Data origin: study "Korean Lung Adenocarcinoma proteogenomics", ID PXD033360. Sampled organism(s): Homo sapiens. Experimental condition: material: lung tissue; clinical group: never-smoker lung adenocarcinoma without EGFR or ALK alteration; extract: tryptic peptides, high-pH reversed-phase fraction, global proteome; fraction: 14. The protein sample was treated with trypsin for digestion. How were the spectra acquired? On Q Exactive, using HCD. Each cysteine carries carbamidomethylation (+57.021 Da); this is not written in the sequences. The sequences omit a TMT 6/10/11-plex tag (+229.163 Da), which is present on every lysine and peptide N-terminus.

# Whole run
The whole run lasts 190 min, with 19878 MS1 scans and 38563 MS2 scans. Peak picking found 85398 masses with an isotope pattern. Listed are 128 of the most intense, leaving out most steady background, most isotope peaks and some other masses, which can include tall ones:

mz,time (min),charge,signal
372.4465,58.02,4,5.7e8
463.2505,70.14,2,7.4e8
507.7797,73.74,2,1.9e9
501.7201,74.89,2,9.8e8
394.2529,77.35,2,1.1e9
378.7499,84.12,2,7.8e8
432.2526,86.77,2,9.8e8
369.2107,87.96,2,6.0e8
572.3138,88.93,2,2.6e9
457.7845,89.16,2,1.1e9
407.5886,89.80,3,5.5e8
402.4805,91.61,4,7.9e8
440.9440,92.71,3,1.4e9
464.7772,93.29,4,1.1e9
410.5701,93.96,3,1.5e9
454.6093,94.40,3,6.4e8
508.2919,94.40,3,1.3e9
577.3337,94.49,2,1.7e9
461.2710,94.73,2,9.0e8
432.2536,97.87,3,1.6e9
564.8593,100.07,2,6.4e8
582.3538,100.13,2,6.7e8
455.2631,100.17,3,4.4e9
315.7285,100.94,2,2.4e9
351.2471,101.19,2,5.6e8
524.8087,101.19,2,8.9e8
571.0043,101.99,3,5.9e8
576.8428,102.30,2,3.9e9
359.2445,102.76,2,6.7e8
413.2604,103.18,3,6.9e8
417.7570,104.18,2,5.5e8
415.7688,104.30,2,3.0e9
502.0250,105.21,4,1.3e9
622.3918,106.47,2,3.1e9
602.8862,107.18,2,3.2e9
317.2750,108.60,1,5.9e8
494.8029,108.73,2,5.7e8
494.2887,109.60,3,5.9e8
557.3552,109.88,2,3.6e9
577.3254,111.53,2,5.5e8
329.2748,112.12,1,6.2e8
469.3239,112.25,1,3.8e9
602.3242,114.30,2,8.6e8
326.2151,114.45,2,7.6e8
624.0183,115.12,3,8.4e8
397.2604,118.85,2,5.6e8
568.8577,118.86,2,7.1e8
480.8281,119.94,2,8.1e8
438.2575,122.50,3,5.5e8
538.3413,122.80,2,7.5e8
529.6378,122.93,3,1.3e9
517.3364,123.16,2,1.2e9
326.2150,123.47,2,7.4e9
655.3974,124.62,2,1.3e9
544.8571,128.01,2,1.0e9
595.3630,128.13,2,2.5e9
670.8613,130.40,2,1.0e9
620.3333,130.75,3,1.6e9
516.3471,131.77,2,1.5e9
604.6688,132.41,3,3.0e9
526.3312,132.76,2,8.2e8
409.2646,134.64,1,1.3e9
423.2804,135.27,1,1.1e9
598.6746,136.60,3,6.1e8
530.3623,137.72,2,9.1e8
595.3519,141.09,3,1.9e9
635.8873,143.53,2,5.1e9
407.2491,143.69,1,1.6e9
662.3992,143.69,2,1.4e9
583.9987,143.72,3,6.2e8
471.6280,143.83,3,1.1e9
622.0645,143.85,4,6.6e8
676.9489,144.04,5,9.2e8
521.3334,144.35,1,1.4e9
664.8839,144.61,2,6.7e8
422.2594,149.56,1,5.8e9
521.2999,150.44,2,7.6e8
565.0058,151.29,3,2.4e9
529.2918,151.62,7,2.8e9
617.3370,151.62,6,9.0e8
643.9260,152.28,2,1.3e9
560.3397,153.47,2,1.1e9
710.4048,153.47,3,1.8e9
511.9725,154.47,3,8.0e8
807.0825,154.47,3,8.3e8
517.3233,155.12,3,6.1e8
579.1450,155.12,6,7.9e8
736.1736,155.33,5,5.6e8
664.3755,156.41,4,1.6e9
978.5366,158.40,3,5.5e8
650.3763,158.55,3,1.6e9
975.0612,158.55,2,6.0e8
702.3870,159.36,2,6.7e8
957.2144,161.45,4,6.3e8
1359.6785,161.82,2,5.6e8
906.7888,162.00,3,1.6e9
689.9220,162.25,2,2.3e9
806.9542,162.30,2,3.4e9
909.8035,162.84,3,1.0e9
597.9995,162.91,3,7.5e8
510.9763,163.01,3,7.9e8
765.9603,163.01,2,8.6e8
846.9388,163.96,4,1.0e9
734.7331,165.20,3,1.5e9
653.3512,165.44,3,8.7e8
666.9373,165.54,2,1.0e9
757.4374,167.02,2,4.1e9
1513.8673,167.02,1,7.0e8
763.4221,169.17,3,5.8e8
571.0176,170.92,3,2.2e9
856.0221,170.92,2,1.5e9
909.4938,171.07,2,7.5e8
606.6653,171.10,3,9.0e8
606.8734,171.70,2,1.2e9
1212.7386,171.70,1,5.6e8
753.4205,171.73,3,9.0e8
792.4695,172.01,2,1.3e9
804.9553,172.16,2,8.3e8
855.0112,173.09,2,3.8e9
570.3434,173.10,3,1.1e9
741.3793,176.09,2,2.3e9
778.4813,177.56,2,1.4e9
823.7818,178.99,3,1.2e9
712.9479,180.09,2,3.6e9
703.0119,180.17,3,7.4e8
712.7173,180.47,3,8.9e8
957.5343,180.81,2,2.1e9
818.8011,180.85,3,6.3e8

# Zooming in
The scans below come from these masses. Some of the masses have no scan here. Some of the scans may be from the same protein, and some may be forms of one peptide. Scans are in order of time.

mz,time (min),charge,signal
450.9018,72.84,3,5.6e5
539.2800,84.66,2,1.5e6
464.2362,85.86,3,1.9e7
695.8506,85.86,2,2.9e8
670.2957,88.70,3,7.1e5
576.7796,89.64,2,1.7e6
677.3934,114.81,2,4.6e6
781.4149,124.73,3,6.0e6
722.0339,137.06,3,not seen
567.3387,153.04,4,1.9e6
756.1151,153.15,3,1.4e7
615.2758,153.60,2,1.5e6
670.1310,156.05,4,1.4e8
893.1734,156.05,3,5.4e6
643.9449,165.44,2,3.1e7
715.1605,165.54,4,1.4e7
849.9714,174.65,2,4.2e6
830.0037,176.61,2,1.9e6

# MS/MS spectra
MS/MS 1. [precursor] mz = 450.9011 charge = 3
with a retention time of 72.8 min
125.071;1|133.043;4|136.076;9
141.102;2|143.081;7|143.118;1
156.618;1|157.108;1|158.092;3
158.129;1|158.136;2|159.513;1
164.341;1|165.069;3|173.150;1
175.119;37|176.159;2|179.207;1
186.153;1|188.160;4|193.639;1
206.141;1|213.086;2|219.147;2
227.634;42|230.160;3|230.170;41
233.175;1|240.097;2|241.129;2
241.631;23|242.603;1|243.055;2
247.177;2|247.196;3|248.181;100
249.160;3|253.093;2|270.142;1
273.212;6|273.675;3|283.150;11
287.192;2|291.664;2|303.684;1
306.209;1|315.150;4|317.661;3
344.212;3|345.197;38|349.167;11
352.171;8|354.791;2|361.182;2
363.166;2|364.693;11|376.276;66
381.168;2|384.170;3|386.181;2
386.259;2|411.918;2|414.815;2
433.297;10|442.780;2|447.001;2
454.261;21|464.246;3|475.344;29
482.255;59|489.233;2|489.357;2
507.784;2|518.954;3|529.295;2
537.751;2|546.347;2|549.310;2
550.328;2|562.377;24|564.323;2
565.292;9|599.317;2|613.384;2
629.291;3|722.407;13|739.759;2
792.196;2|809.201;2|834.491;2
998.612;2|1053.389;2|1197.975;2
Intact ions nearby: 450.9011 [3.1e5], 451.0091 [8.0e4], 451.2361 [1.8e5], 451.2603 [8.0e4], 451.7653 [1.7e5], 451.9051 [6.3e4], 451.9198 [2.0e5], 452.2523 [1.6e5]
Explained peaks:
y1: 376.276
y2: 475.344
y3: 562.377
y4: 722.407
b1: 345.197
b2: 482.255
b2++: 241.631
b3: 629.291
b3++: 315.150
b2-H2O: 464.246
b3-CH4SO: 565.292
a2: 454.261
imm C(cam): 133.043
whole tag: 230.170
Match: DHM[Oxidation]CSVK
P(correct): 99%
Next best: n/a

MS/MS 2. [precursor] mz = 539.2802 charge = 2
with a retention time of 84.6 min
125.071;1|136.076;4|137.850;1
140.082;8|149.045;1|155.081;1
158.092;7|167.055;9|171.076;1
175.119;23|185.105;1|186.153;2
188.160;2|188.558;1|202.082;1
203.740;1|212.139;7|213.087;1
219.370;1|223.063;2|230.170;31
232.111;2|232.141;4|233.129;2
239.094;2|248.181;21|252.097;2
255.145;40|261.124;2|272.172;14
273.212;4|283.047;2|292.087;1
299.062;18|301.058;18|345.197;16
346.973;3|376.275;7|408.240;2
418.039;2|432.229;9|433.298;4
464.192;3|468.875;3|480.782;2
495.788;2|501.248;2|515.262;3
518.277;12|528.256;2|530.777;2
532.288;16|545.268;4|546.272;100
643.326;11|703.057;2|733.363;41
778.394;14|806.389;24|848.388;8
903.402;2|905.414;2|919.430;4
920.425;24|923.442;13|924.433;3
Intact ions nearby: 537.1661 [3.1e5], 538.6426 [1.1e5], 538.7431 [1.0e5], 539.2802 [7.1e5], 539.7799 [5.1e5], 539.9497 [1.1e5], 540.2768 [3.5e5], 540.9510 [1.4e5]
Explained peaks:
y1: 175.119
y2: 272.172
y4: 532.288
y6: 733.363
b1: 345.197
b2: 432.229
b3: 546.272
b4: 643.326
b5: 806.389
y1-NH3: 158.092
y2-NH3: 255.145
y4-NH3: 515.262
b3-H2O: 528.256
a3: 518.277
a5: 778.394
int SN: 202.082
int PY-CO: 233.129
int PY: 261.124
imm Y: 136.076
whole tag: 230.170
Match: DSNPYPR
P(correct): 98%
Next best: n/a

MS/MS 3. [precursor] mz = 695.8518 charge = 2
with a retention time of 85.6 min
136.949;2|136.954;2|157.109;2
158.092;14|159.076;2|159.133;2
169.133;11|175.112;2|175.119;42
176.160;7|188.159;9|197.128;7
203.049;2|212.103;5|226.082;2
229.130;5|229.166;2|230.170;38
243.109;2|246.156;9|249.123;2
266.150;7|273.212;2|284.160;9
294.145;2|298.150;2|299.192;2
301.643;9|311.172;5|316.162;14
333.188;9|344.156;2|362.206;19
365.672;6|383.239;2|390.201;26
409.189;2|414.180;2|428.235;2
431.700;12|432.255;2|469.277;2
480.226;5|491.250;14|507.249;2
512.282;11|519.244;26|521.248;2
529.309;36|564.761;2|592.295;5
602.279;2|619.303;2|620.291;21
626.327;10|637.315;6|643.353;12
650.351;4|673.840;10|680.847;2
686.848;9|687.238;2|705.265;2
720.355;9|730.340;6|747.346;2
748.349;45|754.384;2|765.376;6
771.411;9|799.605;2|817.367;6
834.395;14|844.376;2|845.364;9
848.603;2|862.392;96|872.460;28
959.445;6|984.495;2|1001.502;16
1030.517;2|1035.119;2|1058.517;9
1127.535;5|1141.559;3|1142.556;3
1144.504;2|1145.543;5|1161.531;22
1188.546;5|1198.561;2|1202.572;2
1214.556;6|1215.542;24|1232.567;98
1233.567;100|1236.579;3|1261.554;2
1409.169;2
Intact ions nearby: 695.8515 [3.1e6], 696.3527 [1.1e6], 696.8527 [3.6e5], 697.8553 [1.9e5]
Explained peaks:
y1: 175.119
y2: 246.156
y3: 333.188
y4: 432.255
y5: 529.309
y6: 643.353
y7: 771.411
y8: 872.460
y9: 1001.502
b1: 390.201
b2: 519.244
b3: 620.291
b4: 748.349
b5: 862.392
b6: 959.445
b7: 1058.517
b8: 1145.543
y1-H2O: 157.109
y1-NH3: 158.092
y2-NH3: 229.130
y3-NH3: 316.162
y5-NH3: 512.282
y6-NH3: 626.327
y7-NH3: 754.384
b3-H2O: 602.279
b4-H2O: 730.340
b5-H2O: 844.376
b5-NH3: 845.364
b8-H2O: 1127.535
a1: 362.206
a2: 491.250
a3: 592.295
a4: 720.355
a5: 834.395
a7: 1030.517
p-H2O++: 686.848
int SA: 159.076
int PV-CO: 169.133
int PV: 197.128
int NP: 212.103
int QN: 243.109
int PVS-H2O: 266.150
int PVS: 284.160
int NPV: 311.172
int TQN: 344.156
whole tag: 230.170
Match: CETQNPVSAR
P(correct): 99%
Next best: n/a

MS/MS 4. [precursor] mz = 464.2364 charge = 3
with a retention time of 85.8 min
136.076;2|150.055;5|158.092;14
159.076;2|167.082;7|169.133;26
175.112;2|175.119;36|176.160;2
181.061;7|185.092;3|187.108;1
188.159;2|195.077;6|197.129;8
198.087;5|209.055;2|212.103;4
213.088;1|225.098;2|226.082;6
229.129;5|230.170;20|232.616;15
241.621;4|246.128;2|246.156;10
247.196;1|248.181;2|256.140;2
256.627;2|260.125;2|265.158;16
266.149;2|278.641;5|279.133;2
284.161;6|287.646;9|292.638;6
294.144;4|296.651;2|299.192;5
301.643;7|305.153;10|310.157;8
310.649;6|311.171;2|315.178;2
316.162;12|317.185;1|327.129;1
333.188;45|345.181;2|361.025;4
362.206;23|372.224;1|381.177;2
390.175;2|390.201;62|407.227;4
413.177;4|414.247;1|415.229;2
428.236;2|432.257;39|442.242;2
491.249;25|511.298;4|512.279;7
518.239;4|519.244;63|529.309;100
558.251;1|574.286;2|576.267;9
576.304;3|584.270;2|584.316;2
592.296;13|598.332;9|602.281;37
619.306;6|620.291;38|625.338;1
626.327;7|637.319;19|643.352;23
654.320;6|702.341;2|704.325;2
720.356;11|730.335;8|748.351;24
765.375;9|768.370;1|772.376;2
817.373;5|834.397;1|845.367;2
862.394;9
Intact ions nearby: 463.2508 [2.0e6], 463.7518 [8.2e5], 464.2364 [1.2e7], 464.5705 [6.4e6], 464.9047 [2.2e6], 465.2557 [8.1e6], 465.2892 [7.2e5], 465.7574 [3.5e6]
Same neutral mass as scan 3, at another charge and at about the same time. Shared peaks include scan 3's b4, b5, y1, y2, y3, y4, y5 and y6.
Explained peaks:
y1: 175.119
y2: 246.156
y3: 333.188
y4: 432.257
y5: 529.309
y5++: 265.158
y6: 643.352
b1: 390.201
b2: 519.244
b3: 620.291
b4: 748.351
b5: 862.394
y1-NH3: 158.092
y2-NH3: 229.129
y3-H2O: 315.178
y3-NH3: 316.162
y4-H2O: 414.247
y4-NH3: 415.229
y5-H2O: 511.298
y5-NH3: 512.279
y6-H2O: 625.338
y6-NH3: 626.327
b3-H2O: 602.281
b4-H2O: 730.335
b5-NH3: 845.367
a1: 362.206
a2: 491.249
a3: 592.296
a4: 720.356
a5: 834.397
int SA: 159.076
int PV-CO: 169.133
int VS: 187.108
int PV: 197.129
int NP: 212.103
int PVS-H2O: 266.149
int PVS: 284.161
int NPV: 311.171
whole tag: 230.170
Match: CETQNPVSAR
P(correct): 99%
Next best: n/a

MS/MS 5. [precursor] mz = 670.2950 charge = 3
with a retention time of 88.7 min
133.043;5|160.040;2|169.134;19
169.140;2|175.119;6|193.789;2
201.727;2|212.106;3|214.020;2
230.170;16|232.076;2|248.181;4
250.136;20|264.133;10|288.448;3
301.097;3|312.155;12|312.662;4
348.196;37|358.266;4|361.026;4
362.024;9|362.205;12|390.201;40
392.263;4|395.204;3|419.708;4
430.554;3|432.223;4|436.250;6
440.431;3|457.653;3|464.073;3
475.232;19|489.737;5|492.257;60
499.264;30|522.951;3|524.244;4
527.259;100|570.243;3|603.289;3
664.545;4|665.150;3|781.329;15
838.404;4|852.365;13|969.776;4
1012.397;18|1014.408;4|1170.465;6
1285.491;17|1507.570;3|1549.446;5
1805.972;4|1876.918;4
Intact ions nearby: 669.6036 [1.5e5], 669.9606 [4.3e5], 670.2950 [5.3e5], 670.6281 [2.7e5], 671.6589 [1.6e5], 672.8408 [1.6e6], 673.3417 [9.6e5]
Explained peaks:
y1: 175.119
y3: 395.204
y4: 492.257
y6: 781.329
y7: 852.365
y8: 1012.397
y10: 1170.465
y11: 1285.491
b1: 390.201
b2: 527.259
b2++: 264.133
b3++: 312.662
b5: 838.404
b5++: 419.708
y4-NH3: 475.232
y5-H2O: 603.289
b7-H2O++: 489.737
a1: 362.205
a2: 499.264
int CA: 232.076
int PVD: 312.155
imm C(cam): 133.043
whole tag: 230.170
Match: CHPVDGTCACEPGYR with an M+1 precursor
P(correct): 99%
Next best: n/a

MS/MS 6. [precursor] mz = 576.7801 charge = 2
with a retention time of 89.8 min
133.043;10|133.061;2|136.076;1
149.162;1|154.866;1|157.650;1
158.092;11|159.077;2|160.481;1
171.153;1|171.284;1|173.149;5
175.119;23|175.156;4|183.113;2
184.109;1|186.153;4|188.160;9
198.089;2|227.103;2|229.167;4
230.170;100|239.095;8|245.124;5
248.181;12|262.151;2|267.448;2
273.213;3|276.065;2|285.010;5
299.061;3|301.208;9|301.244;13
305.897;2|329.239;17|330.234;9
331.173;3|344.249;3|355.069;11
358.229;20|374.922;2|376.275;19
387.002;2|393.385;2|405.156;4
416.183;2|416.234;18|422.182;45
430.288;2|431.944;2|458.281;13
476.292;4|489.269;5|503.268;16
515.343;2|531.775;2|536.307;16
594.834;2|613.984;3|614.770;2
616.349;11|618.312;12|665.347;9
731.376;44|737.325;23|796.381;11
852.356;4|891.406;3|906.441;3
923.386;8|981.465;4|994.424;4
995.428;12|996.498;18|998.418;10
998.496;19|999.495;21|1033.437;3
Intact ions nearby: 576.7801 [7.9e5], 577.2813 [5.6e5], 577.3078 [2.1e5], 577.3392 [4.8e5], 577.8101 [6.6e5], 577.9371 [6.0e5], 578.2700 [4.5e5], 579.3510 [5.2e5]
Explained peaks:
y1: 175.119
y2: 262.151
y3: 422.182
y6: 737.325
y7: 852.356
b1: 301.208
b2: 416.234
b3: 503.268
b4: 616.349
b5: 731.376
b6: 891.406
y1-NH3: 158.092
y2-NH3: 245.124
y3-NH3: 405.156
a1: 273.213
imm C(cam): 133.043
whole tag: 230.170
Match: ADSLDCSR
P(correct): 99%
Next best: n/a

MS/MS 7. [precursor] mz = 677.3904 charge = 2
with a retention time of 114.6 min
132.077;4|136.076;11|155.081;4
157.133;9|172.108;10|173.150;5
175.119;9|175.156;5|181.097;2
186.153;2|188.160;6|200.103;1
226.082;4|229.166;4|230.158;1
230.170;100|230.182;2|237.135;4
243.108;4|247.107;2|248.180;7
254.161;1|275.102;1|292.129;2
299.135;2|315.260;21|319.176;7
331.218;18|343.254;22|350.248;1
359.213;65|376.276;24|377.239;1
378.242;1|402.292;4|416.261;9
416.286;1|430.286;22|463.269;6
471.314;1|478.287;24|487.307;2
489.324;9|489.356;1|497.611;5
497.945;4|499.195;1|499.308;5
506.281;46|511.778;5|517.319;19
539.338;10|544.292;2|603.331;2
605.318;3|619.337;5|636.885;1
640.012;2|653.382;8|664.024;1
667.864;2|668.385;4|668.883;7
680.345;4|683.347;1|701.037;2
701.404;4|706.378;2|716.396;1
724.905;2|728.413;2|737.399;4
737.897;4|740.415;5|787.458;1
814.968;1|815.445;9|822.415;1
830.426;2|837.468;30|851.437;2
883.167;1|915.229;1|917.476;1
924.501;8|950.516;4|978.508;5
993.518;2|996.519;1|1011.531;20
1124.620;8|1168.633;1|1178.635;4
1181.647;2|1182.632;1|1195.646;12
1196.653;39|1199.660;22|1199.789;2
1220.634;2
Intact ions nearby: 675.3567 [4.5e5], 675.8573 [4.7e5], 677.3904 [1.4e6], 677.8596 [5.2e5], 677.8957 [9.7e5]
Explained peaks:
y1: 376.276
y2: 539.338
y3: 653.382
y4: 740.415
y5: 837.468
y6: 924.501
y7: 1011.531
b1: 343.254
b2: 430.286
b3: 517.319
b5: 701.404
b6: 815.445
b7: 978.508
y7-H2O: 993.518
b3-H2O: 499.308
a1: 315.260
a2: 402.292
a3: 489.324
a7: 950.516
p-H2O++: 668.385
p-NH3++: 668.883
int PSN: 299.135
imm Y: 136.076
whole tag: 230.170
Match: LSSPSNYK
P(correct): 99%
Next best: n/a

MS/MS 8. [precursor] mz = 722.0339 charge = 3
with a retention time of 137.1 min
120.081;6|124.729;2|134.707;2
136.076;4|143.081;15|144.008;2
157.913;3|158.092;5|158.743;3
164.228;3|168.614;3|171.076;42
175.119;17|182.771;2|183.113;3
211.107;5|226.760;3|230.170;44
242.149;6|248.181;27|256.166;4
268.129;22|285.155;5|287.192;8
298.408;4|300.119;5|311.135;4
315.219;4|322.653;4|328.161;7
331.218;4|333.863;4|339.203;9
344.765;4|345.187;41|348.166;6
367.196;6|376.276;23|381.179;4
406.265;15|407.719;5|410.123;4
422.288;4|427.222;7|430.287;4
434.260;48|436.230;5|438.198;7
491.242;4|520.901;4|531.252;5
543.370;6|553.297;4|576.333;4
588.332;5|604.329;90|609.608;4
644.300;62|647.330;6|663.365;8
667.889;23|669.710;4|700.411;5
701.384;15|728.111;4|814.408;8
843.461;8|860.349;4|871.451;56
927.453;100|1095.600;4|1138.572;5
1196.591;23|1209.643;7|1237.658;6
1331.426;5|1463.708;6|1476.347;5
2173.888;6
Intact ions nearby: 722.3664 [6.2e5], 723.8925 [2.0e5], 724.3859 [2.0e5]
Explained peaks:
y1: 175.119
y3: 345.187
y5: 531.252
y6: 644.300
y6++: 322.653
y8: 814.408
y9: 927.453
y12: 1196.591
y13++: 647.330
y15: 1463.708
b1: 287.192
b2: 434.260
b4: 604.329
b5: 701.384
b7: 871.451
b10: 1138.572
y1-NH3: 158.092
y3-NH3: 328.161
a2: 406.265
a4: 576.333
a7: 843.461
int P[Oxidation]G-CO: 143.081
int P[Oxidation]G: 171.076
int PP[Oxidation]-CO: 183.113
int PP[Oxidation]: 211.107
int P[Oxidation]GP: 268.129
int P[Oxidation]GE: 300.119
int PP[Oxidation]GV: 367.196
int P[Oxidation]GPP[Oxidation]: 381.179
int P[Oxidation]GPP[Oxidation]G: 438.198
int P[Oxidation]GVP[Oxidation]GL: 553.297
imm F: 120.081
whole tag: 230.170
Match: GFP[Oxidation]GPP[Oxidation]GPP[Oxidation]GVP[Oxidation]GLP[Oxidation]GEP[Oxidation]GR
P(correct): 75%
Next best: n/a

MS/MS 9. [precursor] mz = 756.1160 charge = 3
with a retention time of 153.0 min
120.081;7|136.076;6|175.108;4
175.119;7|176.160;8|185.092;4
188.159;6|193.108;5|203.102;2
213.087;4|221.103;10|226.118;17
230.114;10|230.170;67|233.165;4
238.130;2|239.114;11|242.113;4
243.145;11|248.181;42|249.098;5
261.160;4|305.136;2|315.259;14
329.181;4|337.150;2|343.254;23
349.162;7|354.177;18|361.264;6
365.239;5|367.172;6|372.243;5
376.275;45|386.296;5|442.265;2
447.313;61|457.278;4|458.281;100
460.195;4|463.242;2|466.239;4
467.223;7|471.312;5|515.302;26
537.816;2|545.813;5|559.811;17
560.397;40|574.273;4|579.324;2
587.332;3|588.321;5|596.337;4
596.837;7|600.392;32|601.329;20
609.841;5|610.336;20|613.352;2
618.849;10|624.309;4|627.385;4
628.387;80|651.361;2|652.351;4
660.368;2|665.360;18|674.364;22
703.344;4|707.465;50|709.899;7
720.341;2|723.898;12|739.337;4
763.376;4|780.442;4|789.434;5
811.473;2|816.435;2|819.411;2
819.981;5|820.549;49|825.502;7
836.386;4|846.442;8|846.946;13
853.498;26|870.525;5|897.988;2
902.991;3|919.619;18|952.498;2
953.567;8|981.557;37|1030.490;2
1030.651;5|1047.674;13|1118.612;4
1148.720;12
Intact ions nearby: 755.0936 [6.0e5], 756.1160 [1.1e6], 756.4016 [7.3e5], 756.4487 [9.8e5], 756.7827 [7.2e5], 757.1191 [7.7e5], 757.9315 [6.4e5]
Explained peaks:
y1: 376.275
y2: 447.313
y3: 560.397
y4: 707.465
y5: 820.549
y6: 919.619
y7: 1047.674
y8: 1148.720
y12++: 819.981
b1: 343.254
b2: 458.281
b3: 515.302
b4: 628.387
b6: 853.498
b7: 981.557
b8: 1118.612
b8++: 559.811
b9++: 610.336
b10++: 674.364
b11++: 723.898
b12++: 780.442
y7-NH3: 1030.651
y12-NH3++: 811.473
b9-H2O++: 601.329
b10-H2O++: 665.360
a1: 315.259
a4: 600.392
a6: 825.502
a7: 953.567
int HT-H2O: 221.103
int PQ: 226.118
int TQ: 230.114
int LF-CO: 233.165
int HT: 239.114
int LF: 261.160
int TQV: 329.181
int QHT-H2O: 349.162
int PQQ: 354.177
int QHT: 367.172
int TQVL: 442.265
int HTQV: 466.239
int PQQHTQ: 720.341
imm F: 120.081
whole tag: 230.170
Match: IN[Deamidated]GIPQQHTQVLFIAK
P(correct): 99%
Next best: n/a

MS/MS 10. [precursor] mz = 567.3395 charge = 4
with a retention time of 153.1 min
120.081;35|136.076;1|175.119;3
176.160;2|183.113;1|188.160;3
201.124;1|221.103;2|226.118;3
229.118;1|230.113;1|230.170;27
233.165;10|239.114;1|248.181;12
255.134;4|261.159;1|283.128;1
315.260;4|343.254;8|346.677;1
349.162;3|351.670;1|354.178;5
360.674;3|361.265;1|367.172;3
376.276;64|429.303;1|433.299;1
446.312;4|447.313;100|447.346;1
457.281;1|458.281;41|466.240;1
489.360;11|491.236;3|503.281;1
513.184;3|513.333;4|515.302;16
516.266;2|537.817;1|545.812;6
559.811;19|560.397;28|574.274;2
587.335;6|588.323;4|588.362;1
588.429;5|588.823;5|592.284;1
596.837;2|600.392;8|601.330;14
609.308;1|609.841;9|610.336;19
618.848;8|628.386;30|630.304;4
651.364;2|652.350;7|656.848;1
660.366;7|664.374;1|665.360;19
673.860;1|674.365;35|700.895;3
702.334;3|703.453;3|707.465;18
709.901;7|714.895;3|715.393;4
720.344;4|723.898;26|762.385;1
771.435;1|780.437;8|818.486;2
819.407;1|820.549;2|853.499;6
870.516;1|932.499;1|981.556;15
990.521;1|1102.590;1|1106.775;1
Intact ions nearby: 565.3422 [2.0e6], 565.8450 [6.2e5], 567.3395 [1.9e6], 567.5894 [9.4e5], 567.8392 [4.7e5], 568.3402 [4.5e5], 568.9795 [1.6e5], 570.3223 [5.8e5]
Same neutral mass as scan 9, in a different charge state and at about the same time. The peaks in common include scan 9's b10++, b11++, b12++, y1, y2, y3, y4 and y5.
Explained peaks:
y1: 376.276
y2: 447.313
y3: 560.397
y4: 707.465
y5: 820.549
b1: 343.254
b2: 458.281
b3: 515.302
b4: 628.386
b6: 853.499
b7: 981.556
b8++: 559.811
b9++: 610.336
b10++: 674.365
b11++: 723.898
b12++: 780.437
y2-H2O: 429.303
b9-H2O++: 601.330
b10-H2O++: 665.360
b11-H2O++: 714.895
b12-H2O++: 771.435
a1: 315.260
a4: 600.392
int HT-H2O: 221.103
int PQ: 226.118
int TQ: 230.113
int LF-CO: 233.165
int HT: 239.114
int LF: 261.159
int QHT-H2O: 349.162
int PQQ: 354.178
int QHT: 367.172
int HTQV: 466.240
int PQQH: 491.236
int PQQHT: 592.284
int PQQHTQ: 720.344
imm F: 120.081
whole tag: 230.170
b11-H2O++ 13C: 715.393
Match: IN[Deamidated]GIPQQHTQVLFIAK
P(correct): 99%
Next best: n/a

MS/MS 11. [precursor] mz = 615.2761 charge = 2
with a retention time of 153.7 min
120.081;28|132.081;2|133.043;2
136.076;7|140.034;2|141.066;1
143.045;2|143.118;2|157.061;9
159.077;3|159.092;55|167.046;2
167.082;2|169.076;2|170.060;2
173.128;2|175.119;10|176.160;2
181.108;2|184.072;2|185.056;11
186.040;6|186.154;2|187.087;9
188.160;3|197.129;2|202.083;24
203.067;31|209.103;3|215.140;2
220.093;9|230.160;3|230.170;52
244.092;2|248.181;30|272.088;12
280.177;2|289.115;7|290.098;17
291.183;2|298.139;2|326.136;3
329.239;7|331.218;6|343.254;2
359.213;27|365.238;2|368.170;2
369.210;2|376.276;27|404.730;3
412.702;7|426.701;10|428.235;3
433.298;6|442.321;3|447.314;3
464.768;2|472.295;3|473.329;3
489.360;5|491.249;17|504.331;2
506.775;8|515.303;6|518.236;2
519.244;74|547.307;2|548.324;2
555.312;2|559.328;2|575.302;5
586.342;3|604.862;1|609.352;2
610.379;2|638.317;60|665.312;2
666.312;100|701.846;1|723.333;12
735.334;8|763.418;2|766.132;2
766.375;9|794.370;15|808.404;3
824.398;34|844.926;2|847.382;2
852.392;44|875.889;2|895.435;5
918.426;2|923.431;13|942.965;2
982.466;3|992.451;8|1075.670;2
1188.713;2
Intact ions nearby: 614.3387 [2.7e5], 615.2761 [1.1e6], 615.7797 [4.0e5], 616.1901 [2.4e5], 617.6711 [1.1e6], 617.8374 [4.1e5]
Explained peaks:
y2: 220.093
b1: 359.213
b2: 519.244
b3: 666.312
b4: 852.392
b5: 923.431
y2-H2O: 202.083
y2-NH3: 203.067
y3-H2O: 289.115
y3-NH3: 290.098
b6-H2O: 992.451
a1: 331.218
a2: 491.249
a3: 638.317
a4: 824.398
a5: 895.435
int AS-H2O: 141.066
int AS: 159.077
imm F: 120.081
imm C(cam): 133.043
imm W: 159.092
whole tag: 230.170
Match: ECFWASNS
P(correct): 95%
Next best: n/a

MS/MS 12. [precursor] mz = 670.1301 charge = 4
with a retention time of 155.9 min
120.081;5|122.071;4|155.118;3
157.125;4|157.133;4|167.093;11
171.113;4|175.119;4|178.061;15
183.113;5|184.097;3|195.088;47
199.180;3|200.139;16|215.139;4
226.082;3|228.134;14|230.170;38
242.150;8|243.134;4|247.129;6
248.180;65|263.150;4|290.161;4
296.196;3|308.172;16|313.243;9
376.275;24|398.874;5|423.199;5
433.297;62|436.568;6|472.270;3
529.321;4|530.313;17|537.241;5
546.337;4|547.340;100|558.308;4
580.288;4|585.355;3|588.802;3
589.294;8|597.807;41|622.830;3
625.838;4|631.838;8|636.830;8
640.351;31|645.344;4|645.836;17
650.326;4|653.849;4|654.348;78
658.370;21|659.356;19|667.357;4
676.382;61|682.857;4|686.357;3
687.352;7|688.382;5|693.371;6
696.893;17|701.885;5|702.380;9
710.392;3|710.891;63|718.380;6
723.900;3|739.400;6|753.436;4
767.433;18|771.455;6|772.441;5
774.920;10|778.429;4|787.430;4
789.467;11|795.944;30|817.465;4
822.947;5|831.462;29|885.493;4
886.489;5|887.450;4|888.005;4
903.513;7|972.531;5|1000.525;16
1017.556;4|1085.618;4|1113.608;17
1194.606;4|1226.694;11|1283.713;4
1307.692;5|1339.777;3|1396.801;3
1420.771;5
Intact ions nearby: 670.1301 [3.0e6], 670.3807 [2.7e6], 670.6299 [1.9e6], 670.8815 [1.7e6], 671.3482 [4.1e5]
Explained peaks:
y1: 376.275
y2: 433.297
y3: 547.340
y4: 676.382
y5: 789.467
y6: 903.513
b9: 1194.606
b9++: 597.807
b10: 1307.692
b10++: 654.348
b11: 1420.771
b11++: 710.891
b12++: 767.433
b13++: 795.944
b14++: 831.462
b15++: 888.005
y3-NH3: 530.313
y4-H2O: 658.370
y4-NH3: 659.356
y5-H2O: 771.455
y5-NH3: 772.441
y6-H2O: 885.493
y6-NH3: 886.489
b9-H2O++: 588.802
b9-NH3++: 589.294
b10-H2O++: 645.344
b10-NH3++: 645.836
b11-H2O++: 701.885
b11-NH3++: 702.380
b13-NH3++: 787.430
b14-NH3++: 822.947
int IG: 171.113
int NI-CO: 200.139
int IE-CO: 215.139
int NI: 228.134
int IGA: 242.150
int IE: 243.134
whole tag: 230.170
Match: GHLDNISNNLLIGAINIENGK
P(correct): 99%
Next best: n/a

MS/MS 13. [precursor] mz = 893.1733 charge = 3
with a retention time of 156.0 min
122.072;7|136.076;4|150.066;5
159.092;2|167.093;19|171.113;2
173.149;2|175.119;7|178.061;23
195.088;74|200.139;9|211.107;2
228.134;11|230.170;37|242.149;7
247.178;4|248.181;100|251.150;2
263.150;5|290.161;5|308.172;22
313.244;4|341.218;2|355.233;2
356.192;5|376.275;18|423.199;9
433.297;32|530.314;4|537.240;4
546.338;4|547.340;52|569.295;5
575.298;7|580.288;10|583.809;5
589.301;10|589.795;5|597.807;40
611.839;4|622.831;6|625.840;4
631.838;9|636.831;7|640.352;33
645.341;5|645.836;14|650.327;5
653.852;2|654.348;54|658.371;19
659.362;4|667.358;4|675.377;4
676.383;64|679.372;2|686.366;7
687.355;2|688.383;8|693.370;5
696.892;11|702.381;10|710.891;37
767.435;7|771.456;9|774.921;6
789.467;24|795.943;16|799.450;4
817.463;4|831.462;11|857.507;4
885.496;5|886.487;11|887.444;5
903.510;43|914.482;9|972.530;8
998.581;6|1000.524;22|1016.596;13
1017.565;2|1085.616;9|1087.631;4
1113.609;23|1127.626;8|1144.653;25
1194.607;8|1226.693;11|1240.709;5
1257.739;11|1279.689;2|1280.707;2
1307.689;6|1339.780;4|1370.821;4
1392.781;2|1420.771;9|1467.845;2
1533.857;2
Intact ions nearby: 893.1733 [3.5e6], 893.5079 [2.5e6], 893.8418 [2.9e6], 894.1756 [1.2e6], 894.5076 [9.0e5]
Same neutral mass as scan 12, at another charge and at about the same time. The peaks in common include that scan's b13++, b14++, y1, y2, y3, y4, y5 and y6.
Explained peaks:
y1: 376.275
y2: 433.297
y3: 547.340
y4: 676.383
y5: 789.467
y6: 903.510
y7: 1016.596
y8: 1087.631
y9: 1144.653
y10: 1257.739
y11: 1370.821
y19++: 1127.626
b9: 1194.607
b9++: 597.807
b10: 1307.689
b10++: 654.348
b11: 1420.771
b11++: 710.891
b12: 1533.857
b12++: 767.435
b13++: 795.943
b14++: 831.462
y3-NH3: 530.314
y4-H2O: 658.371
y4-NH3: 659.362
y5-H2O: 771.456
y6-H2O: 885.496
y6-NH3: 886.487
y7-H2O: 998.581
y10-NH3: 1240.709
b10-H2O++: 645.341
b10-NH3++: 645.836
b11-NH3++: 702.381
a10: 1279.689
a11: 1392.781
int IG: 171.113
int NI-CO: 200.139
int NI: 228.134
int IGA: 242.149
int HL: 251.150
int NLL: 341.218
int LIGA: 355.233
int GAIN: 356.192
whole tag: 230.170
Match: GHLDNISNNLLIGAINIENGK
P(correct): 99%
Next best: n/a

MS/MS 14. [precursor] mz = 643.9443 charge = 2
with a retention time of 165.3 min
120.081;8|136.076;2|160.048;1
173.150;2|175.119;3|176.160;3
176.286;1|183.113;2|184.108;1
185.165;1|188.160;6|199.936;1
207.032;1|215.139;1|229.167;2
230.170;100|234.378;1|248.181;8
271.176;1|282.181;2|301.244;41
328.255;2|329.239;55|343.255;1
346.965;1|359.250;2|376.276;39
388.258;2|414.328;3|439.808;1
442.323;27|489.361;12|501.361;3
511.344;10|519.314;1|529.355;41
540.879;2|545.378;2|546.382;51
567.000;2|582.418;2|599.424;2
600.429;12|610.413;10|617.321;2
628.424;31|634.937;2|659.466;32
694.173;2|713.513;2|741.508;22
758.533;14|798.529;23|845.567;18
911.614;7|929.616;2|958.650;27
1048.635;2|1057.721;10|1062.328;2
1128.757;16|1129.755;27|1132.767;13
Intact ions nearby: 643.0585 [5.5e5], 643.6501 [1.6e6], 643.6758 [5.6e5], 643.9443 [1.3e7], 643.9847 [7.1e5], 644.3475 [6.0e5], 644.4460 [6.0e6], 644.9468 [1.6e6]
Explained peaks:
y1: 376.276
y2: 489.361
y3: 546.382
y4: 659.466
y5: 758.533
y6: 845.567
y7: 958.650
b1: 329.239
b2: 442.323
b3: 529.355
b4: 628.424
b5: 741.508
b6: 798.529
b7: 911.614
y1-NH3: 359.250
b3-H2O: 511.344
b4-H2O: 610.413
a1: 301.244
a2: 414.328
a3: 501.361
a4: 600.429
a5: 713.513
p-H2O++: 634.937
whole tag: 230.170
Match: VLSVIGLK
P(correct): 99%
Next best: n/a

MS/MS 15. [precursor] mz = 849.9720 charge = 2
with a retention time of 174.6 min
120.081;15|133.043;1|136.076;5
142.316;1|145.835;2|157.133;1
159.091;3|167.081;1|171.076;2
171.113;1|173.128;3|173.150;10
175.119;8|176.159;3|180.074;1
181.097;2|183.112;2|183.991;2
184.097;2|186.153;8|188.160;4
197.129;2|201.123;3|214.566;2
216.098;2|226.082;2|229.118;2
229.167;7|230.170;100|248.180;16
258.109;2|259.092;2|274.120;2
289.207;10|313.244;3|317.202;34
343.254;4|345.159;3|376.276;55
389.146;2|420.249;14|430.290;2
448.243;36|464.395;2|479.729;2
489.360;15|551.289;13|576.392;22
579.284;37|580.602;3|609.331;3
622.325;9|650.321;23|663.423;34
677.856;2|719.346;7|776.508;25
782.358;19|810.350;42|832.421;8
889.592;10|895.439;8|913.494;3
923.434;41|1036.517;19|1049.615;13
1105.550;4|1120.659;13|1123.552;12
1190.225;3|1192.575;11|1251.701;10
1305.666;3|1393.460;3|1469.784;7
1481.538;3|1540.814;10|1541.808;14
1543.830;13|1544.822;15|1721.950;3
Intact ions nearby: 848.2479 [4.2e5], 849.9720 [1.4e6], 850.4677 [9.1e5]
Explained peaks:
y1: 376.276
y2: 489.360
y3: 576.392
y4: 663.423
y5: 776.508
y6: 889.592
y7: 1049.615
y8: 1120.659
y9: 1251.701
b1: 317.202
b2: 448.243
b3: 579.284
b4: 650.321
b5: 810.350
b6: 923.434
b7: 1036.517
b8: 1123.552
b8-H2O: 1105.550
b9-H2O: 1192.575
b10-H2O: 1305.666
a1: 289.207
a2: 420.249
a3: 551.289
a4: 622.325
a5: 782.358
a6: 895.439
int LS-CO: 173.128
int LS-H2O: 183.112
int LS: 201.123
int CL: 274.120
int ACL: 345.159
imm C(cam): 133.043
whole tag: 230.170
Match: SMMACLLSSLK
P(correct): 99%
Next best: n/a

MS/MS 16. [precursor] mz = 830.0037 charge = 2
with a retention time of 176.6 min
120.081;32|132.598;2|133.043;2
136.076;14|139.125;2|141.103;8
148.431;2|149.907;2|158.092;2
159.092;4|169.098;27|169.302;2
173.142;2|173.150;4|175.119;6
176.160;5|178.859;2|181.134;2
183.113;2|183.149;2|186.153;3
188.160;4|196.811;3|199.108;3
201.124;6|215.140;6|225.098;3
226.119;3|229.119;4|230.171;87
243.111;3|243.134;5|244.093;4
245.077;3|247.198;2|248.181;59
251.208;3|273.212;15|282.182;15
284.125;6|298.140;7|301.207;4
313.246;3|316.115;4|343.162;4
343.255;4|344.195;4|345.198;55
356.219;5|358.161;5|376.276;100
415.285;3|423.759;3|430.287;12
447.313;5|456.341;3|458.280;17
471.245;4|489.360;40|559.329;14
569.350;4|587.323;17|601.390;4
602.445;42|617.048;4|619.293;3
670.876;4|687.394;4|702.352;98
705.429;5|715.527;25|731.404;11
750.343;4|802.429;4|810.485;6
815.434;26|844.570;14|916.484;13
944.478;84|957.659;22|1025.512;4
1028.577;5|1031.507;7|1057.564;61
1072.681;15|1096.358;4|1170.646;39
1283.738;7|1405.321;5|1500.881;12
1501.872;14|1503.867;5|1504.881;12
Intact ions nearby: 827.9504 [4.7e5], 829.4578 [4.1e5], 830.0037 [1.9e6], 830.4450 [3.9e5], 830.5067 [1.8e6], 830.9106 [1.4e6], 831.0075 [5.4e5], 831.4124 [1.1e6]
Explained peaks:
y1: 376.276
y2: 489.360
y3: 602.445
y4: 715.527
y5: 844.570
y6: 957.659
y7: 1072.681
b1: 345.198
b2: 458.280
b3: 587.323
b4: 702.352
b5: 815.434
b6: 944.478
b7: 1057.564
b8: 1170.646
b9: 1283.738
a2: 430.287
a3: 559.329
a6: 916.484
int DL-CO: 201.124
int LE-CO: 215.140
int DL: 229.119
int LE: 243.134
int ED: 245.077
int LQ[Deamidated]I: 356.219
int LED: 358.161
int LEDL: 471.245
whole tag: 230.171
Match: DLEDLQ[Deamidated]ILIK
P(correct): 99%
Next best: n/a

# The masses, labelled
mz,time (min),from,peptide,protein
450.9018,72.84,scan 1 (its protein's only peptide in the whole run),DHM[Oxidation]CSVK,PTGIS (rests on one peptide)
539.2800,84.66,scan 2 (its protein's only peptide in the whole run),DSNPYPR,COL18A1 (rests on one peptide)
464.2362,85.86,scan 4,CETQNPVSAR,CEACAM5
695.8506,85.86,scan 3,CETQNPVSAR,CEACAM5
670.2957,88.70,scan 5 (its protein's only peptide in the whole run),CHPVDGTCACEPGYR with an M+1 precursor,SCARF2 (rests on one peptide)
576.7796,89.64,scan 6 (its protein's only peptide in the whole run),ADSLDCSR,BMS1 (rests on one peptide)
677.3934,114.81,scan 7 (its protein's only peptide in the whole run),LSSPSNYK,IFIT5 (rests on one peptide)
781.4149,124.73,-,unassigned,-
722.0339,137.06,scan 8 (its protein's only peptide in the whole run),GFP[Oxidation]GPP[Oxidation]GPP[Oxidation]GVP[Oxidation]GLP[Oxidation]GEP[Oxidation]GR (uncertain),"COL18A1, if the peptide is right (rests on one peptide)"
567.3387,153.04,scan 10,IN[Deamidated]GIPQQHTQVLFIAK,CEACAM5
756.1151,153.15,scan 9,IN[Deamidated]GIPQQHTQVLFIAK,CEACAM5
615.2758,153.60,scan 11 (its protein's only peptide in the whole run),ECFWASNS,MOCS2 (rests on one peptide)
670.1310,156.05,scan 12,GHLDNISNNLLIGAINIENGK,ACO2
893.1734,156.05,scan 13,GHLDNISNNLLIGAINIENGK,ACO2
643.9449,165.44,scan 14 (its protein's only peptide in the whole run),VLSVIGLK,ALG8 (rests on one peptide)
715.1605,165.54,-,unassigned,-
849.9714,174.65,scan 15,SMMACLLSSLK,OGA
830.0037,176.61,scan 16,DLEDLQ[Deamidated]ILIK,ACO2

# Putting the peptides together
- Scans 3, 4, 9 and 10: 2 peptides of Cell adhesion molecule CEACAM5 (CEACAM5, P06731). These scans cover residues 215-224 and 629-644 of its 702 residues.
- Scans 12, 13 and 16: 2 peptides of Aconitate hydratase, mitochondrial (ACO2, Q99798). These scans cover residues 578-587 and 608-628 of its 780 residues.